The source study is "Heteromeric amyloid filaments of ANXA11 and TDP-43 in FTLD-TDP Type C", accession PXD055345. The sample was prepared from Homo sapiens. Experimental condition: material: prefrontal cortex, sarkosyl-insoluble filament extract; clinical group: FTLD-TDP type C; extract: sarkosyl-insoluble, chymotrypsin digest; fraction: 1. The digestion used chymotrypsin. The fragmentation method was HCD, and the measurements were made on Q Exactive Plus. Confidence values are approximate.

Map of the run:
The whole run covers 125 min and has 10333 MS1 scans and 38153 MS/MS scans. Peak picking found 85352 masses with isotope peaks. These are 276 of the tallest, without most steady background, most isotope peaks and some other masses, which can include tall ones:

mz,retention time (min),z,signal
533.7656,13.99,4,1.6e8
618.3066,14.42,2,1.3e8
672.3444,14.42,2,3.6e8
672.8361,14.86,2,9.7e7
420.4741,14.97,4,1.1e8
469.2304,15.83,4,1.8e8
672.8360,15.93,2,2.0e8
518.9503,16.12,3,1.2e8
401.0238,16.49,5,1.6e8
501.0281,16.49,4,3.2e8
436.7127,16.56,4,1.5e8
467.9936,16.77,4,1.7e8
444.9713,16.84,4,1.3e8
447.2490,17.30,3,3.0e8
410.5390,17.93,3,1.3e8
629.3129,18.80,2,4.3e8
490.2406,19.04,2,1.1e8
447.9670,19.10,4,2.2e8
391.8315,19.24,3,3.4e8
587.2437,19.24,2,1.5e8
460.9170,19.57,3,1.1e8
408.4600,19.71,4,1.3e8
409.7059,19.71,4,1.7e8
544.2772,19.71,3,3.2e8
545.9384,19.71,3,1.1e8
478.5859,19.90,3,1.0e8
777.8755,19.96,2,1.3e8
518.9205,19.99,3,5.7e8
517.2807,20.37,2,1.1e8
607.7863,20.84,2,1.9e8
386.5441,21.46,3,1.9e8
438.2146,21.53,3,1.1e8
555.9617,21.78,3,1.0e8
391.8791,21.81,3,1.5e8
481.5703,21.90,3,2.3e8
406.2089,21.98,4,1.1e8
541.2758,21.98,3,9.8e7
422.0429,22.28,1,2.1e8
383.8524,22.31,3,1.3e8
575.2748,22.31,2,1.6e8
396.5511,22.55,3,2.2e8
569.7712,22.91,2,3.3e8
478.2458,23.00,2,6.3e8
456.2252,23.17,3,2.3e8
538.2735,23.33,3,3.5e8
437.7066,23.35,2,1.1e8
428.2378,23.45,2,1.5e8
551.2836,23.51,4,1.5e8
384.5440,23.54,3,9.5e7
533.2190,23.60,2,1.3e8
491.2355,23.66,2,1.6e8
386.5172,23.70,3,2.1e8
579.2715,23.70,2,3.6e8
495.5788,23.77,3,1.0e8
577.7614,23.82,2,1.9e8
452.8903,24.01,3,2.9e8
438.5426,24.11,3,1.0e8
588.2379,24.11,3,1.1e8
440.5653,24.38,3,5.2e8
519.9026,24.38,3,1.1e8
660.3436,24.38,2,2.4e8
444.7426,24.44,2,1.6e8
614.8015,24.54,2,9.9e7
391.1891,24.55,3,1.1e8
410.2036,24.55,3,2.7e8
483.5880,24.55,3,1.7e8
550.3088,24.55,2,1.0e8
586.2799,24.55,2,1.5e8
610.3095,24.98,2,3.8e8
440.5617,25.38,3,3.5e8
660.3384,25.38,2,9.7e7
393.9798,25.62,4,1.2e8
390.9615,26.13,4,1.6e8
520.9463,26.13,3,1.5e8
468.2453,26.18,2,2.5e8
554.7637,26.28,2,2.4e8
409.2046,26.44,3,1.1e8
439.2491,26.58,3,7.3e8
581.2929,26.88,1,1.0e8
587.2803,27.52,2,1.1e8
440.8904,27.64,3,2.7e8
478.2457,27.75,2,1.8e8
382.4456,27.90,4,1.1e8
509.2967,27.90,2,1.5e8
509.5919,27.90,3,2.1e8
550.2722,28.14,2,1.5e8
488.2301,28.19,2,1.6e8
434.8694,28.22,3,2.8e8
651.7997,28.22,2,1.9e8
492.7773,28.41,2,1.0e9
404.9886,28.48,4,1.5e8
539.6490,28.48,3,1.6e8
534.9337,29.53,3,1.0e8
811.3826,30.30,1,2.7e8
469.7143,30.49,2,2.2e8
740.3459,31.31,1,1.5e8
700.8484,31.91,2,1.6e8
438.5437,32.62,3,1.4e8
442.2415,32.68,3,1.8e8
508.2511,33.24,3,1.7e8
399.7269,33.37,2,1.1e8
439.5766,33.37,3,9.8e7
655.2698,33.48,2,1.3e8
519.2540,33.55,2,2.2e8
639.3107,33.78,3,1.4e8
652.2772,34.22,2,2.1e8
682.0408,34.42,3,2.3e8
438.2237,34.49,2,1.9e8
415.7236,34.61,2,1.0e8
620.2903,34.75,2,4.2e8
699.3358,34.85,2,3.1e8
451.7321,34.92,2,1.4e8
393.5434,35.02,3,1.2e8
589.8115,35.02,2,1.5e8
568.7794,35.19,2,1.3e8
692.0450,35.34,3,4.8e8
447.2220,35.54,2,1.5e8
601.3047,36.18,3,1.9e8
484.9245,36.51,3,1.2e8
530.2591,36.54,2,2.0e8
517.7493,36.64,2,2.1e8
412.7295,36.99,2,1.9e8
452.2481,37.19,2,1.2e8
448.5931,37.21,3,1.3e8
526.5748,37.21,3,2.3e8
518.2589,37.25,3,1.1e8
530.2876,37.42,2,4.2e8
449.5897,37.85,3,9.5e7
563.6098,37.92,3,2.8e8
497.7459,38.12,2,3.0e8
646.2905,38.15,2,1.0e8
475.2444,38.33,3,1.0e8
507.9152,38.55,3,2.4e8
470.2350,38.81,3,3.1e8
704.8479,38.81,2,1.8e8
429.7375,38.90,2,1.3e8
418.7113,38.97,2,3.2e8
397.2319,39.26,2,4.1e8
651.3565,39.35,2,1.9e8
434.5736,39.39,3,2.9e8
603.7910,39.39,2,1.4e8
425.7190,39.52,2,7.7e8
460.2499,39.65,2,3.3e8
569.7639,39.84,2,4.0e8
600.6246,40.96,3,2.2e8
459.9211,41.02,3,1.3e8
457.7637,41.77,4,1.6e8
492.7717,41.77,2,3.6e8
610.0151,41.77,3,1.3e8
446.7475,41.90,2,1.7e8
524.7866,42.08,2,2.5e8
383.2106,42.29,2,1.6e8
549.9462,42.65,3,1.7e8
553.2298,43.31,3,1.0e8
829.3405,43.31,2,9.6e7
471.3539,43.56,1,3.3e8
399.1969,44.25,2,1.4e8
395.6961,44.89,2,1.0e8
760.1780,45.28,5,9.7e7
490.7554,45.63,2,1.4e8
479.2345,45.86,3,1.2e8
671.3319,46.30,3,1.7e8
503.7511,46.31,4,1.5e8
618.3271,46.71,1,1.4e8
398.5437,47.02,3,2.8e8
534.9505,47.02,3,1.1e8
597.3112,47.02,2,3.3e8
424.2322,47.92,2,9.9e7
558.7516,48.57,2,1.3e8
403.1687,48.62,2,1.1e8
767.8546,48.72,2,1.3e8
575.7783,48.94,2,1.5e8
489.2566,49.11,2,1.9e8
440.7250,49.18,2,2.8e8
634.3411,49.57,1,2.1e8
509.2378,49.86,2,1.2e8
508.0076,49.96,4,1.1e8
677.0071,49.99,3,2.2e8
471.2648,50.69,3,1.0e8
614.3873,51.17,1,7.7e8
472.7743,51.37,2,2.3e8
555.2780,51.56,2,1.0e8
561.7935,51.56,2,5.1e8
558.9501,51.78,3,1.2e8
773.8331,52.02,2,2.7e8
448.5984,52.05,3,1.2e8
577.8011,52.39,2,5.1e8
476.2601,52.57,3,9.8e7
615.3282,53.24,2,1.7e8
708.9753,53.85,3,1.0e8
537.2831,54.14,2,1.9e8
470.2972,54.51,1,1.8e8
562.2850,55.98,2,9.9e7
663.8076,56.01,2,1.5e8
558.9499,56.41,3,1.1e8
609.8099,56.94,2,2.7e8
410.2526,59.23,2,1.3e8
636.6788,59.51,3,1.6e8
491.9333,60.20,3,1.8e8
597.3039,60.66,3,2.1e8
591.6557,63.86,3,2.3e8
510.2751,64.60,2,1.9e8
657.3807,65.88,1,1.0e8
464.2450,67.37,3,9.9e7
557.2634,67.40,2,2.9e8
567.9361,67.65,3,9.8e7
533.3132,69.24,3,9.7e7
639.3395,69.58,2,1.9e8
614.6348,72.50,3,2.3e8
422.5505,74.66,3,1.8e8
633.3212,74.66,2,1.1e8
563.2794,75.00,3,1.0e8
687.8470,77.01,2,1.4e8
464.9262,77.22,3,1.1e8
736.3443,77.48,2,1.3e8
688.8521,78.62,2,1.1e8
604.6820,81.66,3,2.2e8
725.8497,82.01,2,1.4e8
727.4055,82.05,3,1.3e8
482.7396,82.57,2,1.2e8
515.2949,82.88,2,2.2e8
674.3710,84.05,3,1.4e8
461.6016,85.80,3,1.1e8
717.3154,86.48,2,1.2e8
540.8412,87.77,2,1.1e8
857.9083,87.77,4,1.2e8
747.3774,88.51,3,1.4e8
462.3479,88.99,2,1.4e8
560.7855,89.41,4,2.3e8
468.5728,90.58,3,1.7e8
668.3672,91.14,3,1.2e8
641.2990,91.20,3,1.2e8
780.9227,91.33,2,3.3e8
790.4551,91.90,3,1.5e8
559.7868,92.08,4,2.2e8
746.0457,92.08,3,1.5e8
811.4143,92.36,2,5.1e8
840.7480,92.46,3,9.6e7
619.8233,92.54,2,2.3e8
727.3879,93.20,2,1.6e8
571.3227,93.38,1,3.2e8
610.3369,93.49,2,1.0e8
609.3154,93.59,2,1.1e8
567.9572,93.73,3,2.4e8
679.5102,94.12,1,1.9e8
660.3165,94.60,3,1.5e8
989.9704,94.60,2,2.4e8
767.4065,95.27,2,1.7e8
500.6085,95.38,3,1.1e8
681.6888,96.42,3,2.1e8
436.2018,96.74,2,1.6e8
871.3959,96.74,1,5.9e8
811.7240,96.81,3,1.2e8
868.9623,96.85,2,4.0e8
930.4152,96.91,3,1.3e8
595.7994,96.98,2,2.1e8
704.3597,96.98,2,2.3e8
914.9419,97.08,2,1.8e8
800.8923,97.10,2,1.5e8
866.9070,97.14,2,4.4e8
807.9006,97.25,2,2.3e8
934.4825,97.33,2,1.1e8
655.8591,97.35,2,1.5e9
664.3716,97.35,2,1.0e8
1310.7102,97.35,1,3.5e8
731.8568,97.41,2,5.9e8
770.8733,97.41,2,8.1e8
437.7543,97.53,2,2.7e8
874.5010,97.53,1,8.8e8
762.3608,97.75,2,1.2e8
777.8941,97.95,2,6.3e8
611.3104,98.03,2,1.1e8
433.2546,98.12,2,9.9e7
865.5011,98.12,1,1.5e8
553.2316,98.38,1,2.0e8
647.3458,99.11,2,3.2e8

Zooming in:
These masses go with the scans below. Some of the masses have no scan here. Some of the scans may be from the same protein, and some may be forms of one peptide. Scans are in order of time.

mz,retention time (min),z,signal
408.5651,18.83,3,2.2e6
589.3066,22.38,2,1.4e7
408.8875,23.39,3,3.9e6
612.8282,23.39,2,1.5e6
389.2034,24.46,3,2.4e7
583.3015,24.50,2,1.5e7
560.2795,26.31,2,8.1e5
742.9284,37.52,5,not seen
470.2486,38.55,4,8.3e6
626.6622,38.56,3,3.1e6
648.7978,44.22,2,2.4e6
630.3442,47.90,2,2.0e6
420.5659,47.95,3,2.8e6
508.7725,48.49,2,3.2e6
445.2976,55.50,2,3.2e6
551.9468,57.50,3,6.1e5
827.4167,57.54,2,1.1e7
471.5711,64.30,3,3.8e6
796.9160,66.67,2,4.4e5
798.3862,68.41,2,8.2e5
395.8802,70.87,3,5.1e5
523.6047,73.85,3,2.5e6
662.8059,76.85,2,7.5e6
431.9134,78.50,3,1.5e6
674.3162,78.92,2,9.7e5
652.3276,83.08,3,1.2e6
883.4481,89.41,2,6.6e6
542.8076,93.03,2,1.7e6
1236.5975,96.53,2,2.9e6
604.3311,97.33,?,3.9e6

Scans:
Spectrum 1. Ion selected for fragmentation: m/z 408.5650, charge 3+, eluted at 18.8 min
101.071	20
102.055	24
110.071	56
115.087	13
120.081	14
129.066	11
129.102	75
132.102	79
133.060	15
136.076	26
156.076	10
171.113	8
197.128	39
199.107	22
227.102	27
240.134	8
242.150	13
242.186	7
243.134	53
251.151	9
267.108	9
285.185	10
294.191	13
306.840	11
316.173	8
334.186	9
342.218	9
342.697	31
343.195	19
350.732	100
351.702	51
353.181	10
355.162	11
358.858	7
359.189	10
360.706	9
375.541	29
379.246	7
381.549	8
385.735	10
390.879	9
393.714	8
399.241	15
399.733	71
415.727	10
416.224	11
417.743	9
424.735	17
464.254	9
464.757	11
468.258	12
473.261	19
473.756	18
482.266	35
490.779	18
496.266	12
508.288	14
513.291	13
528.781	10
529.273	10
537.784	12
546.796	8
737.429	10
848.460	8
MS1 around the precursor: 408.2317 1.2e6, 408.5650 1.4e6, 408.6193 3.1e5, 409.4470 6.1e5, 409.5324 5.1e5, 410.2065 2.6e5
Possible identities:
- KLHEKTPEQL at M+1 [near certain]
Protein: Medium-chain acyl-CoA ligase ACSF2, mitochondrial (ACSF2, Q96CM8)
Peak labels:
* 101.07 = imm(Q)
* 102.06 = imm(E)
* 110.07 = imm(H)
* 132.10 = y1+
* 242.15 = y2-H2O+
* 242.19 = b2+
* 243.13 = y2-NH3+
* 355.16 = internal-PEQ
* 360.71 = b6-NH3++
* 379.25 = b3+
* 417.74 = b7++
* 473.26 = b8-H2O++
* 473.76 = b8-NH3++
* 482.27 = b8++
* 508.29 = b4+
* 537.78 = b9-NH3++
* 737.43 = b6+

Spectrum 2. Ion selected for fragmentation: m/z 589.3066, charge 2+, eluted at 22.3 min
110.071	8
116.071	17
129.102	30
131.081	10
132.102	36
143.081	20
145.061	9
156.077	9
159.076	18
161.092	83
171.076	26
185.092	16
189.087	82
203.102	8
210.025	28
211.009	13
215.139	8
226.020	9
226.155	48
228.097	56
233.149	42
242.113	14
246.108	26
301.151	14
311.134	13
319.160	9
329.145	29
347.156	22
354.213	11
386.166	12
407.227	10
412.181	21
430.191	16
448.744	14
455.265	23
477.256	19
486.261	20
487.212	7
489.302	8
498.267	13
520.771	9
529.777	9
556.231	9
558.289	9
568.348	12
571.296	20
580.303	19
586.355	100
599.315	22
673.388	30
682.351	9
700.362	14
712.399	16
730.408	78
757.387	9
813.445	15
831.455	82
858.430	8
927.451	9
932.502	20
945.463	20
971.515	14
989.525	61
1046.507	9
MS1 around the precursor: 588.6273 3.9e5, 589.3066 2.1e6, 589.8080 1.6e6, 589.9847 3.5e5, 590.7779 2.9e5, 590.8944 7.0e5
Possible identities:
- TSGTTGSPKGATL [near certain]
Protein: Medium-chain acyl-CoA ligase ACSF2, mitochondrial (ACSF2, Q96CM8)
Peak labels:
* 131.08 = internal-GT-CO
* 132.10 = y1+
* 145.06 = internal-SG
* 159.08 = internal-GT
* 161.09 = a2+
* 171.08 = b2-H2O+
* 185.09 = internal-SP
* 189.09 = b2+
* 203.10 = internal-TT
* 215.14 = y2-H2O+
* 226.16 = internal-PK
* 228.10 = b3-H2O+
* 233.15 = y2+
* 242.11 = internal-GSP
* 246.11 = b3+
* 319.16 = a4+
* 329.15 = b4-H2O+
* 347.16 = b4+
* 354.21 = internal-PKGA
* 407.23 = y9-H2O++
* 430.19 = b5-H2O+
* 486.26 = y11-H2O++
* 487.21 = b6-H2O+
* 489.30 = y5+
* 529.78 = y12-H2O++
* 568.35 = y6-H2O+
* 580.30 = precursor-H2O++
* 586.36 = y6+
* 673.39 = y7+
* 712.40 = y8-H2O+
* 730.41 = y8+
* 813.45 = y9-H2O+
* 831.46 = y9+
* 927.45 = b11-H2O+
* 932.50 = y10+
* 945.46 = b11+
* 971.52 = y11-H2O+
* 989.53 = y11+
* 1046.51 = b12+

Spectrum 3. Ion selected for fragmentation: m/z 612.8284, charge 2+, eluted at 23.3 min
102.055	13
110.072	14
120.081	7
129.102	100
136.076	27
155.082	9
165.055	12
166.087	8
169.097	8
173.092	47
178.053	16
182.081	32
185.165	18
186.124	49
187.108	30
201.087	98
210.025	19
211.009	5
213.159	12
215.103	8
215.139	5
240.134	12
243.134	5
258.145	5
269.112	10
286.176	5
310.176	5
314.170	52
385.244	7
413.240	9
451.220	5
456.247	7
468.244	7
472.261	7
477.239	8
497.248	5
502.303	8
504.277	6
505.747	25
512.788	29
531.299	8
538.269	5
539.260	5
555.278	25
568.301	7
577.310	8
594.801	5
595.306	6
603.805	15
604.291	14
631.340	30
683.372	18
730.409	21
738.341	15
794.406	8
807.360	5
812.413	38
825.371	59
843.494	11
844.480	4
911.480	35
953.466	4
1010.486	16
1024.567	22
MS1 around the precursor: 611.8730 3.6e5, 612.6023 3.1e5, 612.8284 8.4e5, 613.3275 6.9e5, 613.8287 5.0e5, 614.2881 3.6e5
Possible identities:
- AELVEKSTGKY [near certain]
Protein: TBC1 domain family member 9B (TBC1D9B, Q66K14)
Peak labels:
* 102.06 = imm(E)
* 136.08 = imm(Y)
* 173.09 = a2+
* 182.08 = y1+
* 185.17 = internal-LV-CO
* 186.12 = internal-GK
* 201.09 = b2+
* 213.16 = internal-LV
* 215.14 = internal-EL-CO
* 240.13 = internal-EK-H2O
* 243.13 = internal-EL
* 258.15 = internal-EK
* 286.18 = a3+
* 310.18 = y2+
* 314.17 = b3+
* 385.24 = a4+
* 413.24 = b4+
* 451.22 = y4-NH3+
* 456.25 = y8++
* 468.24 = y4+
* 504.28 = y9-NH3++
* 512.79 = y9++
* 555.28 = y5+
* 568.30 = y10-H2O++
* 577.31 = y10++
* 683.37 = y6+
* 794.41 = y7-H2O+
* 812.41 = y7+
* 911.48 = y8+
* 1024.57 = y9+

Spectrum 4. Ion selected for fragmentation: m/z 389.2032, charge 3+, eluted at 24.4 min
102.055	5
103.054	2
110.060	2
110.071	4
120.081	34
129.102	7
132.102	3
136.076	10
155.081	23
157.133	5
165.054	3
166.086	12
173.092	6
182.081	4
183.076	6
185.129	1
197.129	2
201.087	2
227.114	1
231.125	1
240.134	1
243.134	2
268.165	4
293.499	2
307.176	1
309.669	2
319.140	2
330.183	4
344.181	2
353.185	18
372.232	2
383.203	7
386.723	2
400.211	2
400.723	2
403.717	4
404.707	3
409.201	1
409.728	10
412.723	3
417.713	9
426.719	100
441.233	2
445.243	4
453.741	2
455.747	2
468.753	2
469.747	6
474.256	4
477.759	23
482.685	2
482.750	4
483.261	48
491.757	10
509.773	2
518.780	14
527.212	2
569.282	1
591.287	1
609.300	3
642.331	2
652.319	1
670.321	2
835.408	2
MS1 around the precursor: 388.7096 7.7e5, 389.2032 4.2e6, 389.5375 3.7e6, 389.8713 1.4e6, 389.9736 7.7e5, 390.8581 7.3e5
Possible identities:
- EAISRERGTF [near certain]
Protein: Medium-chain acyl-CoA ligase ACSF2, mitochondrial (ACSF2, Q96CM8)
Peak labels:
* 102.06 = a1+
* 120.08 = imm(F)
* 157.13 = internal-AI-CO
* 166.09 = y1+
* 173.09 = a2+
* 183.08 = b2-H2O+
* 185.13 = internal-AI
* 201.09 = b2+
* 383.20 = y6++
* 412.72 = b7-H2O++
* 417.71 = y7-H2O++
* 426.72 = y7++
* 441.23 = b8-H2O++
* 474.26 = y8-H2O++
* 483.26 = y8++
* 491.76 = b9-H2O++
* 509.77 = y9-H2O++
* 518.78 = y9++
* 591.29 = y5-H2O+
* 609.30 = y5+
* 835.41 = y7-NH3+

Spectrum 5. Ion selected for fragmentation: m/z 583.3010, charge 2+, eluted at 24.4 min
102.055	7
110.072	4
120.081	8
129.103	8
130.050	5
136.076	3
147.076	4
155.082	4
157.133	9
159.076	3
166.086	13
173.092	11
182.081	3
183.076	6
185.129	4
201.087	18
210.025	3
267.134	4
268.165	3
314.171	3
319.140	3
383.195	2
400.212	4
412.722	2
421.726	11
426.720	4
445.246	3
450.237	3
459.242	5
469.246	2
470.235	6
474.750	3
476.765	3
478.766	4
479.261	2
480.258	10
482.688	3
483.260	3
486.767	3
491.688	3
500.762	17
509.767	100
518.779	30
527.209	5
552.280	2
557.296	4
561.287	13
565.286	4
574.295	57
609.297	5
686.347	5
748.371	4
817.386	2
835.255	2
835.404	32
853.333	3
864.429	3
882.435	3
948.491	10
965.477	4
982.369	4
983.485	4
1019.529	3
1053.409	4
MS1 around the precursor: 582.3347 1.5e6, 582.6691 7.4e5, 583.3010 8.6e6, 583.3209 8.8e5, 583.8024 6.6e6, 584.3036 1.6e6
Same neutral mass as scan 4, at another charge and at about the same time. Recurring here: scan 4's b2+, y1+, y5+, y7++, y8++ and y9++.
Possible identities:
- EAISRERGTF [near certain]
Protein: Medium-chain acyl-CoA ligase ACSF2, mitochondrial (ACSF2, Q96CM8)
Peak labels:
* 102.06 = a1+
* 120.08 = imm(F)
* 157.13 = internal-AI-CO
* 159.08 = internal-GT
* 166.09 = y1+
* 173.09 = a2+
* 183.08 = b2-H2O+
* 185.13 = internal-AI
* 201.09 = b2+
* 267.13 = y2+
* 314.17 = b3+
* 383.20 = b4-H2O+
* 412.72 = b7-H2O++
* 421.73 = b7++
* 426.72 = y7++
* 450.24 = b8++
* 474.75 = y8-NH3++
* 480.26 = y4+
* 483.26 = y8++
* 500.76 = b9++
* 518.78 = y9++
* 574.30 = precursor-H2O++
* 609.30 = y5+
* 686.35 = b6+
* 748.37 = y6-NH3+
* 835.40 = y7-NH3+
* 882.44 = b8-NH3+
* 948.49 = y8-NH3+
* 983.49 = b9-NH3+
* 1019.53 = y9-NH3+

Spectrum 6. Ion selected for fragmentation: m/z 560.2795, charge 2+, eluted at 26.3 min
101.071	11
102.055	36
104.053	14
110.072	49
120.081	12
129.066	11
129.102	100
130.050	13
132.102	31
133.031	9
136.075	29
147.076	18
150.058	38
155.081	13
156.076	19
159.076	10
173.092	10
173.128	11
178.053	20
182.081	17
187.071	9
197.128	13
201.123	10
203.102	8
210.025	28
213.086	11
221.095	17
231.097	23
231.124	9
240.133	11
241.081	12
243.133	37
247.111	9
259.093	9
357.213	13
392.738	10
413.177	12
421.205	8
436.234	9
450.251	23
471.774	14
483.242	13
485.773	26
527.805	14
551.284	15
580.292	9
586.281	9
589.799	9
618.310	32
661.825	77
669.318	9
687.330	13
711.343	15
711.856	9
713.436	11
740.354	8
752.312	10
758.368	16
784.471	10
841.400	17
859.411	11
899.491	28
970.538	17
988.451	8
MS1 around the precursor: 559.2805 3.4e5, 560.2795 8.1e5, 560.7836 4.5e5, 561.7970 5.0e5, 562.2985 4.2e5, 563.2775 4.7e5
Possible identities:
- KQEEATATEL [near certain]
Protein: Putative E3 ubiquitin-protein ligase makorin-4 (MKRN4P, Q13434) (or a close relative)
Peak labels:
* 101.07 = imm(Q)
* 102.06 = imm(E)
* 132.10 = y1+
* 240.13 = b2-NH3+
* 243.13 = y2-H2O+
* 421.21 = b8-H2O++
* 586.28 = b5+
* 669.32 = b6-H2O+
* 687.33 = b6+
* 740.35 = b7-H2O+
* 758.37 = b7+
* 841.40 = b8-H2O+
* 859.41 = b8+
* 988.45 = b9+

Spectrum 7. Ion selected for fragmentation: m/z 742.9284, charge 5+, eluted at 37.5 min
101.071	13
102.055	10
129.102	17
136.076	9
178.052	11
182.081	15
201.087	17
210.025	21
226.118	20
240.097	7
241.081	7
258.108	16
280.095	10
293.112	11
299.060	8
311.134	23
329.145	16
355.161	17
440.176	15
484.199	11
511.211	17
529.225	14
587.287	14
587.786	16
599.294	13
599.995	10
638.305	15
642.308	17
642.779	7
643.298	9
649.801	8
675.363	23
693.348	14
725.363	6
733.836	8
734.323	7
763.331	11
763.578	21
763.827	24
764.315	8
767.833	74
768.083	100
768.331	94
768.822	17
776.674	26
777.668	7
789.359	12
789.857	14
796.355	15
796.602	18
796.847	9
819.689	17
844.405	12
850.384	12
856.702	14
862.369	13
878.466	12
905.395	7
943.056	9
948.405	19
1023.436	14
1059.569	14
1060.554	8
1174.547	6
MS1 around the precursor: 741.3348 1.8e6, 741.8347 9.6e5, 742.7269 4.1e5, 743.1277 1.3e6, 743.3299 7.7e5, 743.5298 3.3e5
Possible identities:
- EAQEALPQEEQEGSGSEERGEEKGTSSPDYRHY at M+1 [very likely]
Protein: TBC1 domain family member 9B (TBC1D9B, Q66K14)
Peak labels:
* 101.07 = imm(Q)
* 102.06 = a1+
* 136.08 = imm(Y)
* 182.08 = y1+
* 201.09 = b2+
* 311.13 = b3-H2O+
* 329.15 = b3+
* 355.16 = internal-PQE
* 440.18 = b4-H2O+
* 511.21 = b5-H2O+
* 529.23 = b5+
* 638.31 = y4+
* 642.31 = b6+
* 776.67 = y21+++
* 819.69 = y22+++
* 850.38 = y6+
* 905.40 = y24+++
* 948.41 = y25+++
* 1023.44 = y27+++

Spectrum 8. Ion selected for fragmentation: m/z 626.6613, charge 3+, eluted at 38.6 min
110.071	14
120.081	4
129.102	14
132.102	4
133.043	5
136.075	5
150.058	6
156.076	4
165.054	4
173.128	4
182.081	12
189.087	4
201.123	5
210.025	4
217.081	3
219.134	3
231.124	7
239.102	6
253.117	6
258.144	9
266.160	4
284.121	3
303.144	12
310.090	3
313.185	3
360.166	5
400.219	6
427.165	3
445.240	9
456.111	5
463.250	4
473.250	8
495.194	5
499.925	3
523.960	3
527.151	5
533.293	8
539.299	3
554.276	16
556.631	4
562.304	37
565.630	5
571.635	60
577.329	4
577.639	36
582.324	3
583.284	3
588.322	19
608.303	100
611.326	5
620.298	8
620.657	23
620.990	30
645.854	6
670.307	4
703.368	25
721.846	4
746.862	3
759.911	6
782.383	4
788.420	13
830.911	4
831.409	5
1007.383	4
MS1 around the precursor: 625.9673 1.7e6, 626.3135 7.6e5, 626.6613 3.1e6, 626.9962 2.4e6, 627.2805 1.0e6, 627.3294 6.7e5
Possible identities:
- DGRGPSRVISKHDLGHF [very likely]
Protein: Flavin reductase (NADPH) (BLVRB, P30043)
Peak labels:
* 110.07 = imm(H)
* 120.08 = imm(F)
* 156.08 = b3-H2O++
* 303.14 = y2+
* 360.17 = y3+
* 473.25 = y4+
* 577.33 = b11++
* 588.32 = y16+++
* 620.66 = precursor-H2O+++
* 620.99 = precursor-NH3+++
* 645.85 = b12++
* 703.37 = b13++
* 759.91 = b14++
* 788.42 = b15++

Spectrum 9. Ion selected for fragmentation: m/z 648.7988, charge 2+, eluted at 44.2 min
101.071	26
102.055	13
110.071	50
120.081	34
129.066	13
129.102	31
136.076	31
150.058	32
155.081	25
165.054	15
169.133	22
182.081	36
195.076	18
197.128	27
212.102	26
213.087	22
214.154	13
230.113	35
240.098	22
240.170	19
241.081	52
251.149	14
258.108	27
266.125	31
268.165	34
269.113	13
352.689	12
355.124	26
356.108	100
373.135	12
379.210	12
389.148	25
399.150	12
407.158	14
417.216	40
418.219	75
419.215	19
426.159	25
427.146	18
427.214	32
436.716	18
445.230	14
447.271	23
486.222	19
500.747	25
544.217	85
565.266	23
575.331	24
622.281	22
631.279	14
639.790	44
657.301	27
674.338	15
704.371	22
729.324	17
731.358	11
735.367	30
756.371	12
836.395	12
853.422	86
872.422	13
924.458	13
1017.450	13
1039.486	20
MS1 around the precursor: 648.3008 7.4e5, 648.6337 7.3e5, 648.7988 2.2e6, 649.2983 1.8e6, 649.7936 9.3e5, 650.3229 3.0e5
Possible identities:
- QEDAPVIHQEM [near certain]
Protein: Complement C3 (C3, P01024)
Peak labels:
* 101.07 = a1+
* 102.06 = imm(E)
* 110.07 = imm(H)
* 150.06 = y1+
* 169.13 = internal-PV-CO
* 197.13 = internal-PV
* 230.11 = a2+
* 240.10 = b2-H2O+
* 241.08 = b2-NH3+
* 251.15 = internal-IH
* 258.11 = b2+
* 266.13 = internal-HQ
* 268.17 = internal-APV
* 355.12 = b3-H2O+
* 356.11 = b3-NH3+
* 373.14 = b3+
* 379.21 = internal-IHQ
* 389.15 = y3-H2O+
* 407.16 = y3+
* 426.16 = b4-H2O+
* 427.15 = b4-NH3+
* 427.21 = y7++
* 436.72 = b8-H2O++
* 447.27 = internal-PVIH
* 500.75 = b9-H2O++
* 544.22 = y4+
* 565.27 = b10-H2O++
* 575.33 = internal-PVIHQ
* 622.28 = b6-H2O+
* 639.79 = precursor-H2O++
* 657.30 = y5+
* 704.37 = internal-PVIHQE
* 735.37 = b7-H2O+
* 756.37 = y6+
* 836.40 = y7-NH3+
* 853.42 = y7+
* 872.42 = b8-H2O+
* 924.46 = y8+
* 1039.49 = y9+

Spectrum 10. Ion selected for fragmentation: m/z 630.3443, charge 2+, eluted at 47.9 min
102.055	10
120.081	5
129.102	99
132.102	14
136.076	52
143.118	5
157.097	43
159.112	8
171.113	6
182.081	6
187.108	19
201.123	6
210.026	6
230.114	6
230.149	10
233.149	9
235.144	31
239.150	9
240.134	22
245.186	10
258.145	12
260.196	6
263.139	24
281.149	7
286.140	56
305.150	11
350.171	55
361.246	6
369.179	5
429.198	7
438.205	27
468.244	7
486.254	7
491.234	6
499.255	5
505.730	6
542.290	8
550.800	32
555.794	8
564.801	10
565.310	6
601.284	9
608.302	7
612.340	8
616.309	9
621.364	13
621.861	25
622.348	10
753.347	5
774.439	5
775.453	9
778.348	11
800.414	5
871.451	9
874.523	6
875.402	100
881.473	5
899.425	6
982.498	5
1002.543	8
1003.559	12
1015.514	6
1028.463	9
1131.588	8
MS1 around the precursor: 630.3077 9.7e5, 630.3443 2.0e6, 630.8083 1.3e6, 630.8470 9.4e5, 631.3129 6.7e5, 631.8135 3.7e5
Possible identities:
- KEEVDKAASGLL [near certain]
Protein: Medium-chain acyl-CoA ligase ACSF2, mitochondrial (ACSF2, Q96CM8)
Peak labels:
* 102.06 = imm(E)
* 132.10 = y1+
* 230.15 = a2+
* 240.13 = b2-H2O+
* 245.19 = y2+
* 258.15 = b2+
* 369.18 = b3-H2O+
* 468.24 = b4-H2O+
* 486.25 = b4+
* 499.26 = b10-H2O++
* 555.79 = b11-H2O++
* 564.80 = b11++
* 601.28 = b5+
* 774.44 = y8+
* 800.41 = b7+
* 871.45 = b8+
* 1002.54 = y10+
* 1015.51 = b10+
* 1131.59 = y11+

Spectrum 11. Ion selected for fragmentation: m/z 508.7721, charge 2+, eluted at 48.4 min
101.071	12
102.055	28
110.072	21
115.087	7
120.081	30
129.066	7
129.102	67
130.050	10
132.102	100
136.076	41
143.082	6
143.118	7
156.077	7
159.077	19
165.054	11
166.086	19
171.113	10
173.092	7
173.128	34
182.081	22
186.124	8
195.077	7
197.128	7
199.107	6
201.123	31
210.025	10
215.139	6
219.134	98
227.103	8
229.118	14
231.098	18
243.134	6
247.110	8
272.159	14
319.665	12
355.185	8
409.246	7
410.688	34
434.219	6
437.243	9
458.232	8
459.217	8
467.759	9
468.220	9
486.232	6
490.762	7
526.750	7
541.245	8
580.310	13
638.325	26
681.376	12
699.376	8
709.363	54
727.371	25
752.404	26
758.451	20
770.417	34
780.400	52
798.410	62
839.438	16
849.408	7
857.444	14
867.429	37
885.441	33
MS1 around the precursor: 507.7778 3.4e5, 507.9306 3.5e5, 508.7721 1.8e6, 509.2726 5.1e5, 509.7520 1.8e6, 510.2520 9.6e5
Possible identities:
- EEARLGAASL [near certain]
Protein: Pre-mRNA-splicing factor ATP-dependent RNA helicase DHX16 (DHX16, O60231)
Peak labels:
* 101.07 = internal-GA-CO
* 102.06 = a1+
* 115.09 = internal-AA-CO
* 129.07 = internal-GA
* 132.10 = y1+
* 143.08 = internal-AA
* 143.12 = internal-LG-CO
* 159.08 = internal-AS
* 171.11 = internal-LG
* 201.12 = y2-H2O+
* 219.13 = y2+
* 231.10 = a2+
* 272.16 = y3-H2O+
* 319.67 = b6-H2O++
* 355.19 = b7-H2O++
* 434.22 = b9-H2O++
* 468.22 = b4-H2O+
* 486.23 = b4+
* 638.33 = b6-H2O+
* 699.38 = a7+
* 709.36 = b7-H2O+
* 727.37 = b7+
* 758.45 = y8+
* 770.42 = a8+
* 780.40 = b8-H2O+
* 798.41 = b8+
* 857.44 = a9+
* 867.43 = b9-H2O+
* 885.44 = b9+

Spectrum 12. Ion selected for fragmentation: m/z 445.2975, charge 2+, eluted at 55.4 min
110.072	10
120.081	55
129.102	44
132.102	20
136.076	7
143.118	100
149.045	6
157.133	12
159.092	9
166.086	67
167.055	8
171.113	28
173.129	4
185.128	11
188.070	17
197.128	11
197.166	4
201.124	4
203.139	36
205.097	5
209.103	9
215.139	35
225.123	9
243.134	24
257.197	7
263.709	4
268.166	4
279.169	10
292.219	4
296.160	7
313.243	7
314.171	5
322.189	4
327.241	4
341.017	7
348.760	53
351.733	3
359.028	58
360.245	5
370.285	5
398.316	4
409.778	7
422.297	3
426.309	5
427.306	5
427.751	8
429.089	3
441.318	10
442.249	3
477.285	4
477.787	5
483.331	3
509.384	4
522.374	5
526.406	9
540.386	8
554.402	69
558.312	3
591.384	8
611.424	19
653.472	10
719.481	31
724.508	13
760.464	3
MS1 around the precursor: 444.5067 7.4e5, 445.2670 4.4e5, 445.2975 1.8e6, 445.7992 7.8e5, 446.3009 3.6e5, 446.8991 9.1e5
Possible identities:
- AVKKIAIF [near certain]
Protein: Flavin reductase (NADPH) (BLVRB, P30043)
Peak labels:
* 120.08 = imm(F)
* 143.12 = a2+
* 166.09 = y1+
* 171.11 = b2+
* 279.17 = y2+
* 351.73 = y6-NH3++
* 360.25 = y6++
* 409.78 = y7++
* 426.31 = internal-KIAI
* 427.31 = b4+
* 441.32 = internal-KKIA
* 522.37 = b5-H2O+
* 540.39 = b5+
* 591.38 = y5+
* 611.42 = b6+
* 719.48 = y6+
* 724.51 = b7+

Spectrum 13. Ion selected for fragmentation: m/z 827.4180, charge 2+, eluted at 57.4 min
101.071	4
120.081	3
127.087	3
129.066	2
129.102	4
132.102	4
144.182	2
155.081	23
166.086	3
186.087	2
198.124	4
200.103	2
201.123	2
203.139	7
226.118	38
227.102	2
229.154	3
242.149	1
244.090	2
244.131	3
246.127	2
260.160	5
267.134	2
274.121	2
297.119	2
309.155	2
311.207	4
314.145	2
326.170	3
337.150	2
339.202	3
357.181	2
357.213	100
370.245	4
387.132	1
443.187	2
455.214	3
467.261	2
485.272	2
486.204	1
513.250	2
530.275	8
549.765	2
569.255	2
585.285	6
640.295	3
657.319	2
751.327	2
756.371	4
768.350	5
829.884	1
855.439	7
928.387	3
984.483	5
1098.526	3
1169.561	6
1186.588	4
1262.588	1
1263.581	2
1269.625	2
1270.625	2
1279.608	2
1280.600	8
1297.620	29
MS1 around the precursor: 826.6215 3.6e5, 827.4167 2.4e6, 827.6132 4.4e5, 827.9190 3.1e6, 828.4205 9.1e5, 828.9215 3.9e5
Possible identities:
- KQIC(cam)PEVENAQPGAL [near certain]
Protein: Medium-chain acyl-CoA ligase ACSF2, mitochondrial (ACSF2, Q96CM8)
Peak labels:
* 101.07 = imm(Q)
* 127.09 = internal-PG-CO
* 129.07 = internal-GA
* 132.10 = y1+
* 155.08 = internal-PG
* 186.09 = internal-NA
* 198.12 = internal-QP-CO
* 200.10 = internal-AQ
* 203.14 = y2+
* 226.12 = internal-QP
* 227.10 = internal-PE
* 242.15 = y3-H2O+
* 246.13 = internal-IC(cam)-CO
* 260.16 = y3+
* 274.12 = internal-IC(cam)
* 314.15 = internal-NAQ
* 326.17 = internal-PEV
* 339.20 = y4-H2O+
* 357.21 = y4+
* 370.25 = b3+
* 387.13 = internal-C(cam)PE
* 443.19 = internal-ENAQ
* 455.21 = internal-PEVE
* 485.27 = y5+
* 486.20 = internal-C(cam)PEV
* 513.25 = b4-NH3+
* 530.28 = b4+
* 549.77 = b9++
* 569.26 = internal-PEVEN
* 585.29 = b10++
* 640.30 = internal-PEVENA
* 756.37 = b6+
* 855.44 = b7+
* 984.48 = b8+
* 1098.53 = b9+
* 1169.56 = b10+
* 1269.63 = a11+
* 1270.63 = a11+ isotope
* 1279.61 = b11-H2O+
* 1280.60 = b11-NH3+
* 1297.62 = b11+

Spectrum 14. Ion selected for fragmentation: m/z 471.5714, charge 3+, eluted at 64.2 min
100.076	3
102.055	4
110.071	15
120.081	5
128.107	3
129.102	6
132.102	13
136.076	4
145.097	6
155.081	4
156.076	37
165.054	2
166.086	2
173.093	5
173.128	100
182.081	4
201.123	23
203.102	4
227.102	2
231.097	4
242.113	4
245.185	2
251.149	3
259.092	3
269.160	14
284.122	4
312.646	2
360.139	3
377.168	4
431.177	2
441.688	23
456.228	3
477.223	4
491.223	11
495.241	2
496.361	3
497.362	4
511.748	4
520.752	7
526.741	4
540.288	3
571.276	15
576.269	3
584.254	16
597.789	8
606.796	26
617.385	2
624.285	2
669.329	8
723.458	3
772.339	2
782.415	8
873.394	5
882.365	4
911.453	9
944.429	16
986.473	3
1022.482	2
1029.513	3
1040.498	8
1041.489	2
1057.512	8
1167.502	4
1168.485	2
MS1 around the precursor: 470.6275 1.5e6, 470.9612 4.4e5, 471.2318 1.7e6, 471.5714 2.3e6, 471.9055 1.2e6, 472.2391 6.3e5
Possible identities:
- SLATEEIERDLH [near certain]
Protein: TBC1 domain family member 9B (TBC1D9B, Q66K14)
Peak labels:
* 102.06 = imm(E)
* 110.07 = imm(H)
* 145.10 = internal-AT-CO
* 155.08 = internal-AT-H2O
* 156.08 = y1+
* 173.09 = internal-AT
* 173.13 = a2+
* 201.12 = b2+
* 203.10 = internal-TE-CO
* 231.10 = internal-TE
* 251.15 = y2-H2O+
* 259.09 = internal-EE
* 269.16 = y2+
* 360.14 = internal-TEE
* 431.18 = internal-ATEE
* 456.23 = y7++
* 511.75 = y8-H2O++
* 520.75 = y8++
* 540.29 = y4+
* 571.28 = y9++
* 597.79 = y10-H2O++
* 606.80 = y10++
* 669.33 = y5+
* 782.42 = y6+
* 911.45 = y7+
* 1022.48 = y8-H2O+
* 1029.51 = b9+
* 1040.50 = y8+

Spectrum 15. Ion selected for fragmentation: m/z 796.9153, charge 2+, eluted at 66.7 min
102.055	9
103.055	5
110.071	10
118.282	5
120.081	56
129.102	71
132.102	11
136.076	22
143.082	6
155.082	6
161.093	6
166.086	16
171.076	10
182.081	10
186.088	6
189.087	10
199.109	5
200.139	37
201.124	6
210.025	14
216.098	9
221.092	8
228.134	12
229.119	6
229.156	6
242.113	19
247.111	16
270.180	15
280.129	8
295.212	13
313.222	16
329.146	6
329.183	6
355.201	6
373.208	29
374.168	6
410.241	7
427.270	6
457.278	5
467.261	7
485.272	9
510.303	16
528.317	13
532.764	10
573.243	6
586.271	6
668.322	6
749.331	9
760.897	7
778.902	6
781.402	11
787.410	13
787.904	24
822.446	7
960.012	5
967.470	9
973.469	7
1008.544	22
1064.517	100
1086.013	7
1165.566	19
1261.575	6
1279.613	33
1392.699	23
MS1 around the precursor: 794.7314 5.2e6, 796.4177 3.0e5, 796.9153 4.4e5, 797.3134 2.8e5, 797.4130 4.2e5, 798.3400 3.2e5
Possible identities:
- AKLNTPGELC(cam)IRGY at M+1 [near certain]
Protein: Medium-chain acyl-CoA ligase ACSF2, mitochondrial (ACSF2, Q96CM8)
Peak labels:
* 102.06 = imm(E)
* 136.08 = imm(Y)
* 155.08 = internal-PG
* 182.08 = y1+
* 199.11 = internal-TP
* 200.14 = b2+
* 216.10 = internal-NT
* 221.09 = y2-H2O+
* 228.13 = internal-LN
* 295.21 = b3-H2O+
* 313.22 = b3+
* 329.18 = internal-LNT
* 410.24 = b4-NH3+
* 427.27 = b4+
* 457.28 = internal-KLNT
* 510.30 = b5-H2O+
* 528.32 = b5+
* 532.76 = y9++
* 668.32 = y5+
* 760.90 = y13++
* 781.40 = y6+
* 787.41 = precursor-H2O++
* 787.90 = precursor-NH3++
* 967.47 = y8+
* 1064.52 = y9+
* 1165.57 = y10+
* 1279.61 = y11+
* 1392.70 = y12+

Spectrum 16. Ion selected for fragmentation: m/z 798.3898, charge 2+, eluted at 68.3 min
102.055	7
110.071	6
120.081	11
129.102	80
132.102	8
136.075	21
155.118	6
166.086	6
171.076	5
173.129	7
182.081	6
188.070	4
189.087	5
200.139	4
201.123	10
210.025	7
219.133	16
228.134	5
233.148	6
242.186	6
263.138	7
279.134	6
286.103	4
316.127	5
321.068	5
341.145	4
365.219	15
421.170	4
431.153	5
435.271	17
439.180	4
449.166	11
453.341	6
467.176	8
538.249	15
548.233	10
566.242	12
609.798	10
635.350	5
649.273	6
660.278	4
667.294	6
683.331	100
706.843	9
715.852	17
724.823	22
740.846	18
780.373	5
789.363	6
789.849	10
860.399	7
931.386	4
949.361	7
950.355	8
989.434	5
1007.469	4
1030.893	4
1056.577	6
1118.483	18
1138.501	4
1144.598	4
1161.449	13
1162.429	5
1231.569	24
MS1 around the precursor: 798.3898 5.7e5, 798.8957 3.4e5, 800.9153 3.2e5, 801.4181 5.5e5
Possible identities:
- KDGEETTVEEIKAF [very likely]
Protein: Medium-chain acyl-CoA ligase ACSF2, mitochondrial (ACSF2, Q96CM8)
Peak labels:
* 102.06 = imm(E)
* 120.08 = imm(F)
* 166.09 = y1+
* 365.22 = y3+
* 660.28 = b6+
* 706.84 = b13-H2O++
* 715.85 = b13++
* 860.40 = b8+
* 989.43 = b9+
* 1118.48 = b10+
* 1231.57 = b11+

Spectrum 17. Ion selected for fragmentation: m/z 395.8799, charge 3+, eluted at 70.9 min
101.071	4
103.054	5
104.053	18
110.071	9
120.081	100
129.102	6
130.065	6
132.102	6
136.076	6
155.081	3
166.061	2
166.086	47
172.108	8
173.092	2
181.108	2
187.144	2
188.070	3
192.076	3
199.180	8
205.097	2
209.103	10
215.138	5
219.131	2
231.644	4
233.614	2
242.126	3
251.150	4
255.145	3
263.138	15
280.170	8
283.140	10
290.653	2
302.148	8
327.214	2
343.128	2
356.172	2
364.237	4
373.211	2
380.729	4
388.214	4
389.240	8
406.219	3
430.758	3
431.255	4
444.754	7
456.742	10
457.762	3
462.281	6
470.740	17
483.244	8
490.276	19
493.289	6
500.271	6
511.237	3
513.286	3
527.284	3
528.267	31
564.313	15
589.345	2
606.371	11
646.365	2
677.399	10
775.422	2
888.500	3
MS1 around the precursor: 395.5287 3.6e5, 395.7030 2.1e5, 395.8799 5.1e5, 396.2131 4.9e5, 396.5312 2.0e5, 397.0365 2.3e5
Possible identities:
- NKLHIPGQMF at M+1 [near certain]
Protein: TBC1 domain family member 9B (TBC1D9B, Q66K14)
Peak labels:
* 101.07 = imm(Q)
* 104.05 = imm(M)
* 110.07 = imm(H)
* 120.08 = imm(F)
* 155.08 = internal-PG
* 166.09 = y1+
* 251.15 = internal-LH
* 283.14 = internal-PGQ
* 364.24 = internal-LHI
* 380.73 = b7++
* 444.75 = b8++
* 493.29 = b4+
* 527.28 = y9-NH3++
* 589.35 = b5-NH3+
* 606.37 = b5+
* 888.50 = b8+

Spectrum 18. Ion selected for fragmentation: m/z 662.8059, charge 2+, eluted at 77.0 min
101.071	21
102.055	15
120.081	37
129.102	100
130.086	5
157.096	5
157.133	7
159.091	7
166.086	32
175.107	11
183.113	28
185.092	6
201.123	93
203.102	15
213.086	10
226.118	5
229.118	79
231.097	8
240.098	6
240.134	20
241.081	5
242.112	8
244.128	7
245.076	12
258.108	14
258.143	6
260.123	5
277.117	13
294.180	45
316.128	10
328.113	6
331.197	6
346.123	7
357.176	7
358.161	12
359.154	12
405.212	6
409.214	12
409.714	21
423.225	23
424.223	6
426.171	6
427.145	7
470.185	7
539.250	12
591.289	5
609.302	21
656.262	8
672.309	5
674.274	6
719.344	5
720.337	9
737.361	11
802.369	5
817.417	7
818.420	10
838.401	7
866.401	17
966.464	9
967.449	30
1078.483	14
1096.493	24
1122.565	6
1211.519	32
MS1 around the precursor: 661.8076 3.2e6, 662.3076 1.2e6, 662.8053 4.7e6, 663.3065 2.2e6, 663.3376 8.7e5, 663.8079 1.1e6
Possible identities:
- LDETEQWEKF [near certain]
Protein: Complement C3 (C3, P01024)
Peak labels:
* 101.07 = imm(Q)
* 102.06 = imm(E)
* 120.08 = imm(F)
* 159.09 = imm(W)
* 166.09 = y1+
* 201.12 = a2+
* 203.10 = internal-ET-CO
* 213.09 = internal-ET-H2O
* 229.12 = b2+
* 231.10 = internal-ET
* 240.10 = internal-EQ-H2O
* 240.13 = internal-EK-H2O
* 245.08 = internal-DE
* 258.11 = internal-EQ
* 258.14 = internal-EK
* 294.18 = y2+
* 316.13 = internal-WE
* 328.11 = internal-DET-H2O
* 346.12 = internal-DET
* 358.16 = b3+
* 359.15 = internal-TEQ
* 405.21 = y3-H2O+
* 423.23 = y3+
* 591.29 = y4-H2O+
* 609.30 = y4+
* 719.34 = y5-H2O+
* 720.34 = y5-NH3+
* 737.36 = y5+
* 866.40 = y6+
* 967.45 = y7+
* 1078.48 = y8-H2O+
* 1096.49 = y8+
* 1211.52 = y9+

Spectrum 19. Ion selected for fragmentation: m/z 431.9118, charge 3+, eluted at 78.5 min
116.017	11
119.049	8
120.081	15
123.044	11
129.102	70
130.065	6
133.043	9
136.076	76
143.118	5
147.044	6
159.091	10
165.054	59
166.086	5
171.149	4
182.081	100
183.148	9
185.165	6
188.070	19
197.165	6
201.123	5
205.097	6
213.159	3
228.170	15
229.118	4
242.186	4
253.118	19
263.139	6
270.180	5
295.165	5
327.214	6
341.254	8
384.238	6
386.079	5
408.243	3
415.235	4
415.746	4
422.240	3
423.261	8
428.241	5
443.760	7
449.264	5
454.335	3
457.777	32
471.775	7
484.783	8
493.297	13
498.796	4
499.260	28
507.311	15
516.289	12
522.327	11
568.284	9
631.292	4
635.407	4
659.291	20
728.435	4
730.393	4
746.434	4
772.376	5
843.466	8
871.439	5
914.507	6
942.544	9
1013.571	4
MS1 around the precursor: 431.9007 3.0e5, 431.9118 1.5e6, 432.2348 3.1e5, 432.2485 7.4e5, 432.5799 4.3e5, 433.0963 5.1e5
Possible identities:
- KINMKDLVVAY [near certain]
Protein: Medium-chain acyl-CoA ligase ACSF2, mitochondrial (ACSF2, Q96CM8)
Peak labels:
* 136.08 = imm(Y)
* 182.08 = y1+
* 242.19 = b2+
* 253.12 = y2+
* 270.18 = internal-VVA
* 422.24 = b7++
* 471.78 = b8++
* 730.39 = b6+
* 843.47 = b7+
* 942.54 = b8+

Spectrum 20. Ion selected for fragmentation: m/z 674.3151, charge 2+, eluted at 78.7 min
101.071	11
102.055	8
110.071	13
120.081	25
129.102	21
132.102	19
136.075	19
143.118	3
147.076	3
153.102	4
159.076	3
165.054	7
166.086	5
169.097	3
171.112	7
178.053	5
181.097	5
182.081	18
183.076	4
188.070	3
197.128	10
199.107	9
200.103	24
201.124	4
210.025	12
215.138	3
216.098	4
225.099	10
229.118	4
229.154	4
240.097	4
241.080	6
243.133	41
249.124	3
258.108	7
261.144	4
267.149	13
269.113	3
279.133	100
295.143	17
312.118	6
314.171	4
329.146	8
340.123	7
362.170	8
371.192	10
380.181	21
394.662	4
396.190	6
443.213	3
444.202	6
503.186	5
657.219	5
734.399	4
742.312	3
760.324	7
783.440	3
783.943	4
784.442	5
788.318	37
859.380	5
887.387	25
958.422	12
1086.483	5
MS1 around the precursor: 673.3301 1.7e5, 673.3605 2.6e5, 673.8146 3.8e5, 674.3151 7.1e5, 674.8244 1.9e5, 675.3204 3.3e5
Possible identities:
- SHDYGDIVAQEL at M+1 [near certain]
Protein: Mesoderm-specific transcript homolog protein (MEST, Q5EB52)
Peak labels:
* 101.07 = imm(Q)
* 102.06 = imm(E)
* 110.07 = imm(H)
* 132.10 = y1+
* 136.08 = imm(Y)
* 225.10 = b2+
* 243.13 = y2-H2O+
* 261.14 = y2+
* 329.15 = internal-AQE
* 340.12 = b3+
* 371.19 = y3-H2O+
* 394.66 = b7++
* 443.21 = y4-NH3+
* 503.19 = b4+
* 657.22 = b6-H2O+
* 760.32 = a7+
* 788.32 = b7+
* 887.39 = b8+
* 958.42 = b9+
* 1086.48 = b10+

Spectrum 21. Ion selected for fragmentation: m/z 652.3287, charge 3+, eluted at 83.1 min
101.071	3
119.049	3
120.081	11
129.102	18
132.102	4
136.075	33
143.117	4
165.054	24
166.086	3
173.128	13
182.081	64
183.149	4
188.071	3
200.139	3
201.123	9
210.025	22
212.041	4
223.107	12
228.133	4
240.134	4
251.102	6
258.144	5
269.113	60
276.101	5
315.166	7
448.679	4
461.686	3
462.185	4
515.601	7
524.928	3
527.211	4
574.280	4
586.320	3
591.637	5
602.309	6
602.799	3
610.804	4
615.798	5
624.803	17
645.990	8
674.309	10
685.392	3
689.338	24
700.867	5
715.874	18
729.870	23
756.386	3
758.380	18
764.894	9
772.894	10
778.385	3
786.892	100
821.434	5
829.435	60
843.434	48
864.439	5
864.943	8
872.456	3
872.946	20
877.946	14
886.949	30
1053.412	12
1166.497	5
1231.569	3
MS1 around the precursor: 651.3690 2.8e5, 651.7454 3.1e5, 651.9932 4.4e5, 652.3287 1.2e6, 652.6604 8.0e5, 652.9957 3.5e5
Possible identities:
- SSREVDRMVSTPIGGLSY at M+1 [very likely]
Protein: Medium-chain acyl-CoA ligase ACSF2, mitochondrial (ACSF2, Q96CM8)
Peak labels:
* 136.08 = imm(Y)
* 173.13 = internal-LS-CO
* 182.08 = y1+
* 201.12 = internal-LS
* 228.13 = internal-IGG
* 240.13 = internal-GLS-H2O
* 251.10 = y2-H2O+
* 258.14 = internal-GLS
* 269.11 = y2+
* 315.17 = internal-GGLS
* 574.28 = b10++
* 615.80 = b11-H2O++
* 624.80 = b11++
* 645.99 = precursor-H2O+++
* 674.31 = b6+
* 689.34 = y13-H2O++
* 729.87 = b13++
* 758.38 = b14++
* 778.39 = b15-NH3++
* 786.89 = b15++
* 843.43 = b16++
* 877.95 = b17-H2O++
* 886.95 = b17++
* 1231.57 = b11-NH3+

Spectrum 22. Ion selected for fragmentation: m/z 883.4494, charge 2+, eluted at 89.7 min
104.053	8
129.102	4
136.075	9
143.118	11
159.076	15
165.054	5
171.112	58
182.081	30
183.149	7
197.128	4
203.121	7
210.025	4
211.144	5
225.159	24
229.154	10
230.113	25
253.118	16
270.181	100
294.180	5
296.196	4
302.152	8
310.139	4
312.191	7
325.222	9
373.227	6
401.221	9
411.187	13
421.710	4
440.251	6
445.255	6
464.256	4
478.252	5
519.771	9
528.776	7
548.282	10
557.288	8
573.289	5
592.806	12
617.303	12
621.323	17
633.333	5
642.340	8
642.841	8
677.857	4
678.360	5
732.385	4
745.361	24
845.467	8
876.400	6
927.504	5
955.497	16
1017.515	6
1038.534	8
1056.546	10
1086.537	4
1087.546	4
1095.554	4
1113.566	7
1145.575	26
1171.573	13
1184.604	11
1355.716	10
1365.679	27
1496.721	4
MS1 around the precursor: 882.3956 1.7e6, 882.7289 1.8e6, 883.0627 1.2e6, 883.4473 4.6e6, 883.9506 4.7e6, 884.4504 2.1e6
Possible identities:
- VAVMPPHIGDQPLTGAY [near certain]
Protein: Flavin reductase (NADPH) (BLVRB, P30043)
Peak labels:
* 104.05 = imm(M)
* 136.08 = imm(Y)
* 143.12 = a2+
* 159.08 = internal-TG
* 171.11 = b2+
* 182.08 = y1+
* 183.15 = internal-PL-CO
* 211.14 = internal-PL
* 230.11 = internal-TGA
* 253.12 = y2+
* 270.18 = b3+
* 294.18 = internal-PLT-H2O
* 302.15 = internal-AVM
* 310.14 = y3+
* 312.19 = internal-PLT
* 373.23 = a4+
* 401.22 = b4+
* 411.19 = y4+
* 440.25 = internal-QPLT
* 445.26 = internal-PPHI
* 573.29 = b11++
* 617.30 = internal-PPHIGD
* 621.32 = y6+
* 678.36 = b13++
* 732.39 = b7+
* 845.47 = b8+
* 1017.52 = b10+
* 1145.58 = b11+
* 1171.57 = y11+
* 1355.72 = b13+
* 1365.68 = y13+
* 1496.72 = y14+

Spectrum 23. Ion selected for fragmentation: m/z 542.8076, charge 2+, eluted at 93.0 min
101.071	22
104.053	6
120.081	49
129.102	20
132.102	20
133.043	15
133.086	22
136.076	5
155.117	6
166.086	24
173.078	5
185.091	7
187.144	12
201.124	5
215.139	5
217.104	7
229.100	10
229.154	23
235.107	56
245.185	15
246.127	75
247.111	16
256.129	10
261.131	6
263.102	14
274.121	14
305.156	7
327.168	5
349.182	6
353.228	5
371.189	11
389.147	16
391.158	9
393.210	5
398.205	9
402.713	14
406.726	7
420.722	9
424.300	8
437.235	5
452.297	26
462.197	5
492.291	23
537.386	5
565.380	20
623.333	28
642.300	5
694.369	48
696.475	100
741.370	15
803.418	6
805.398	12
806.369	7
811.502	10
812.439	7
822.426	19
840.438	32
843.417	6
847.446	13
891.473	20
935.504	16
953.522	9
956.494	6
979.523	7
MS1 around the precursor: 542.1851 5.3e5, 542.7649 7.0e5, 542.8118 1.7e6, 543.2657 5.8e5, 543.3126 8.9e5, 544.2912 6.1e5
Possible identities:
- C(cam)LDPRVVLL [very likely]
Protein: Neurotrimin (NTM, Q9P121)
Peak labels:
* 132.10 = y1+
* 133.04 = a1+
* 245.19 = y2+
* 246.13 = a2+
* 274.12 = b2+
* 353.23 = internal-PRV
* 371.19 = b6++
* 389.15 = b3+
* 420.72 = b7++
* 452.30 = internal-PRVV
* 565.38 = internal-PRVVL
* 642.30 = b5+
* 696.48 = y6+
* 741.37 = b6+
* 811.50 = y7+
* 812.44 = a7+
* 822.43 = b7-H2O+
* 840.44 = b7+
* 935.50 = b8-H2O+
* 953.52 = b8+

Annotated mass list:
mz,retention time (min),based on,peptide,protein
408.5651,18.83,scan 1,KLHEKTPEQL at M+1,ACSF2
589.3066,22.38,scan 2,TSGTTGSPKGATL,ACSF2
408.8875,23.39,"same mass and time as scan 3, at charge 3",AELVEKSTGKY,TBC1D9B
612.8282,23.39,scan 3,AELVEKSTGKY,TBC1D9B
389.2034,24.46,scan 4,EAISRERGTF,ACSF2
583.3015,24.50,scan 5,EAISRERGTF,ACSF2
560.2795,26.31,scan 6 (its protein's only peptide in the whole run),KQEEATATEL,MKRN4P (or a close relative) (rests on one peptide)
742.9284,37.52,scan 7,EAQEALPQEEQEGSGSEERGEEKGTSSPDYRHY at M+1,TBC1D9B
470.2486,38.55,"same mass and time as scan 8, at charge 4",DGRGPSRVISKHDLGHF,BLVRB
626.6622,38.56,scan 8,DGRGPSRVISKHDLGHF,BLVRB
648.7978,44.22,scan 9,QEDAPVIHQEM,C3
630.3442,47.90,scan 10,KEEVDKAASGLL,ACSF2
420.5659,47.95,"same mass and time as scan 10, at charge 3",KEEVDKAASGLL,ACSF2
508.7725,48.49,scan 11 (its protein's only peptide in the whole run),EEARLGAASL,DHX16 (rests on one peptide)
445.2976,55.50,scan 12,AVKKIAIF,BLVRB
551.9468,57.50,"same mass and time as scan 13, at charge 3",KQIC(cam)PEVENAQPGAL,ACSF2
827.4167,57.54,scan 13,KQIC(cam)PEVENAQPGAL,ACSF2
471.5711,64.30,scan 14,SLATEEIERDLH,TBC1D9B
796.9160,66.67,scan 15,AKLNTPGELC(cam)IRGY at M+1,ACSF2
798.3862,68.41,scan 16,KDGEETTVEEIKAF,ACSF2
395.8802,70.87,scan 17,NKLHIPGQMF at M+1,TBC1D9B
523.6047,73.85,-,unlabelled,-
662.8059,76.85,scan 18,LDETEQWEKF,C3
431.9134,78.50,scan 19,KINMKDLVVAY,ACSF2
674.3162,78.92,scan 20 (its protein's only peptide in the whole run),SHDYGDIVAQEL at M+1,MEST (rests on one peptide)
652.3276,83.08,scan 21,SSREVDRMVSTPIGGLSY at M+1,ACSF2
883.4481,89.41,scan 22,VAVMPPHIGDQPLTGAY,BLVRB
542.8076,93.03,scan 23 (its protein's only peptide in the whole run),C(cam)LDPRVVLL,NTM (rests on one peptide)
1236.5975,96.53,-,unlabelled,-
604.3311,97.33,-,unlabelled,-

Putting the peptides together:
- Scans 1, 2, 4, 5, 10, 13, 15, 16, 19 and 21: 9 peptides of Medium-chain acyl-CoA ligase ACSF2, mitochondrial (ACSF2, Q96CM8). These scans cover residues 43-60, 106-117, 191-205, 263-275, 292-301, 343-352, 398-408, 453-466 and 559-572 of its 615 residues.
- Scans 3, 7, 14 and 17: 4 peptides of TBC1 domain family member 9B (TBC1D9B, Q66K14). These scans cover residues 315-324, 536-558 and 969-1001 of its 1250 residues.
- Scans 8, 12 and 22: 3 peptides of Flavin reductase (NADPH) (BLVRB, P30043). These scans cover residues 2-9, 147-163 and 168-184 of its 206 residues.
- Scans 9 and 18: 2 peptides of Complement C3 (C3, P01024). These scans cover residues 1028-1037 and 1119-1129 of its 1663 residues.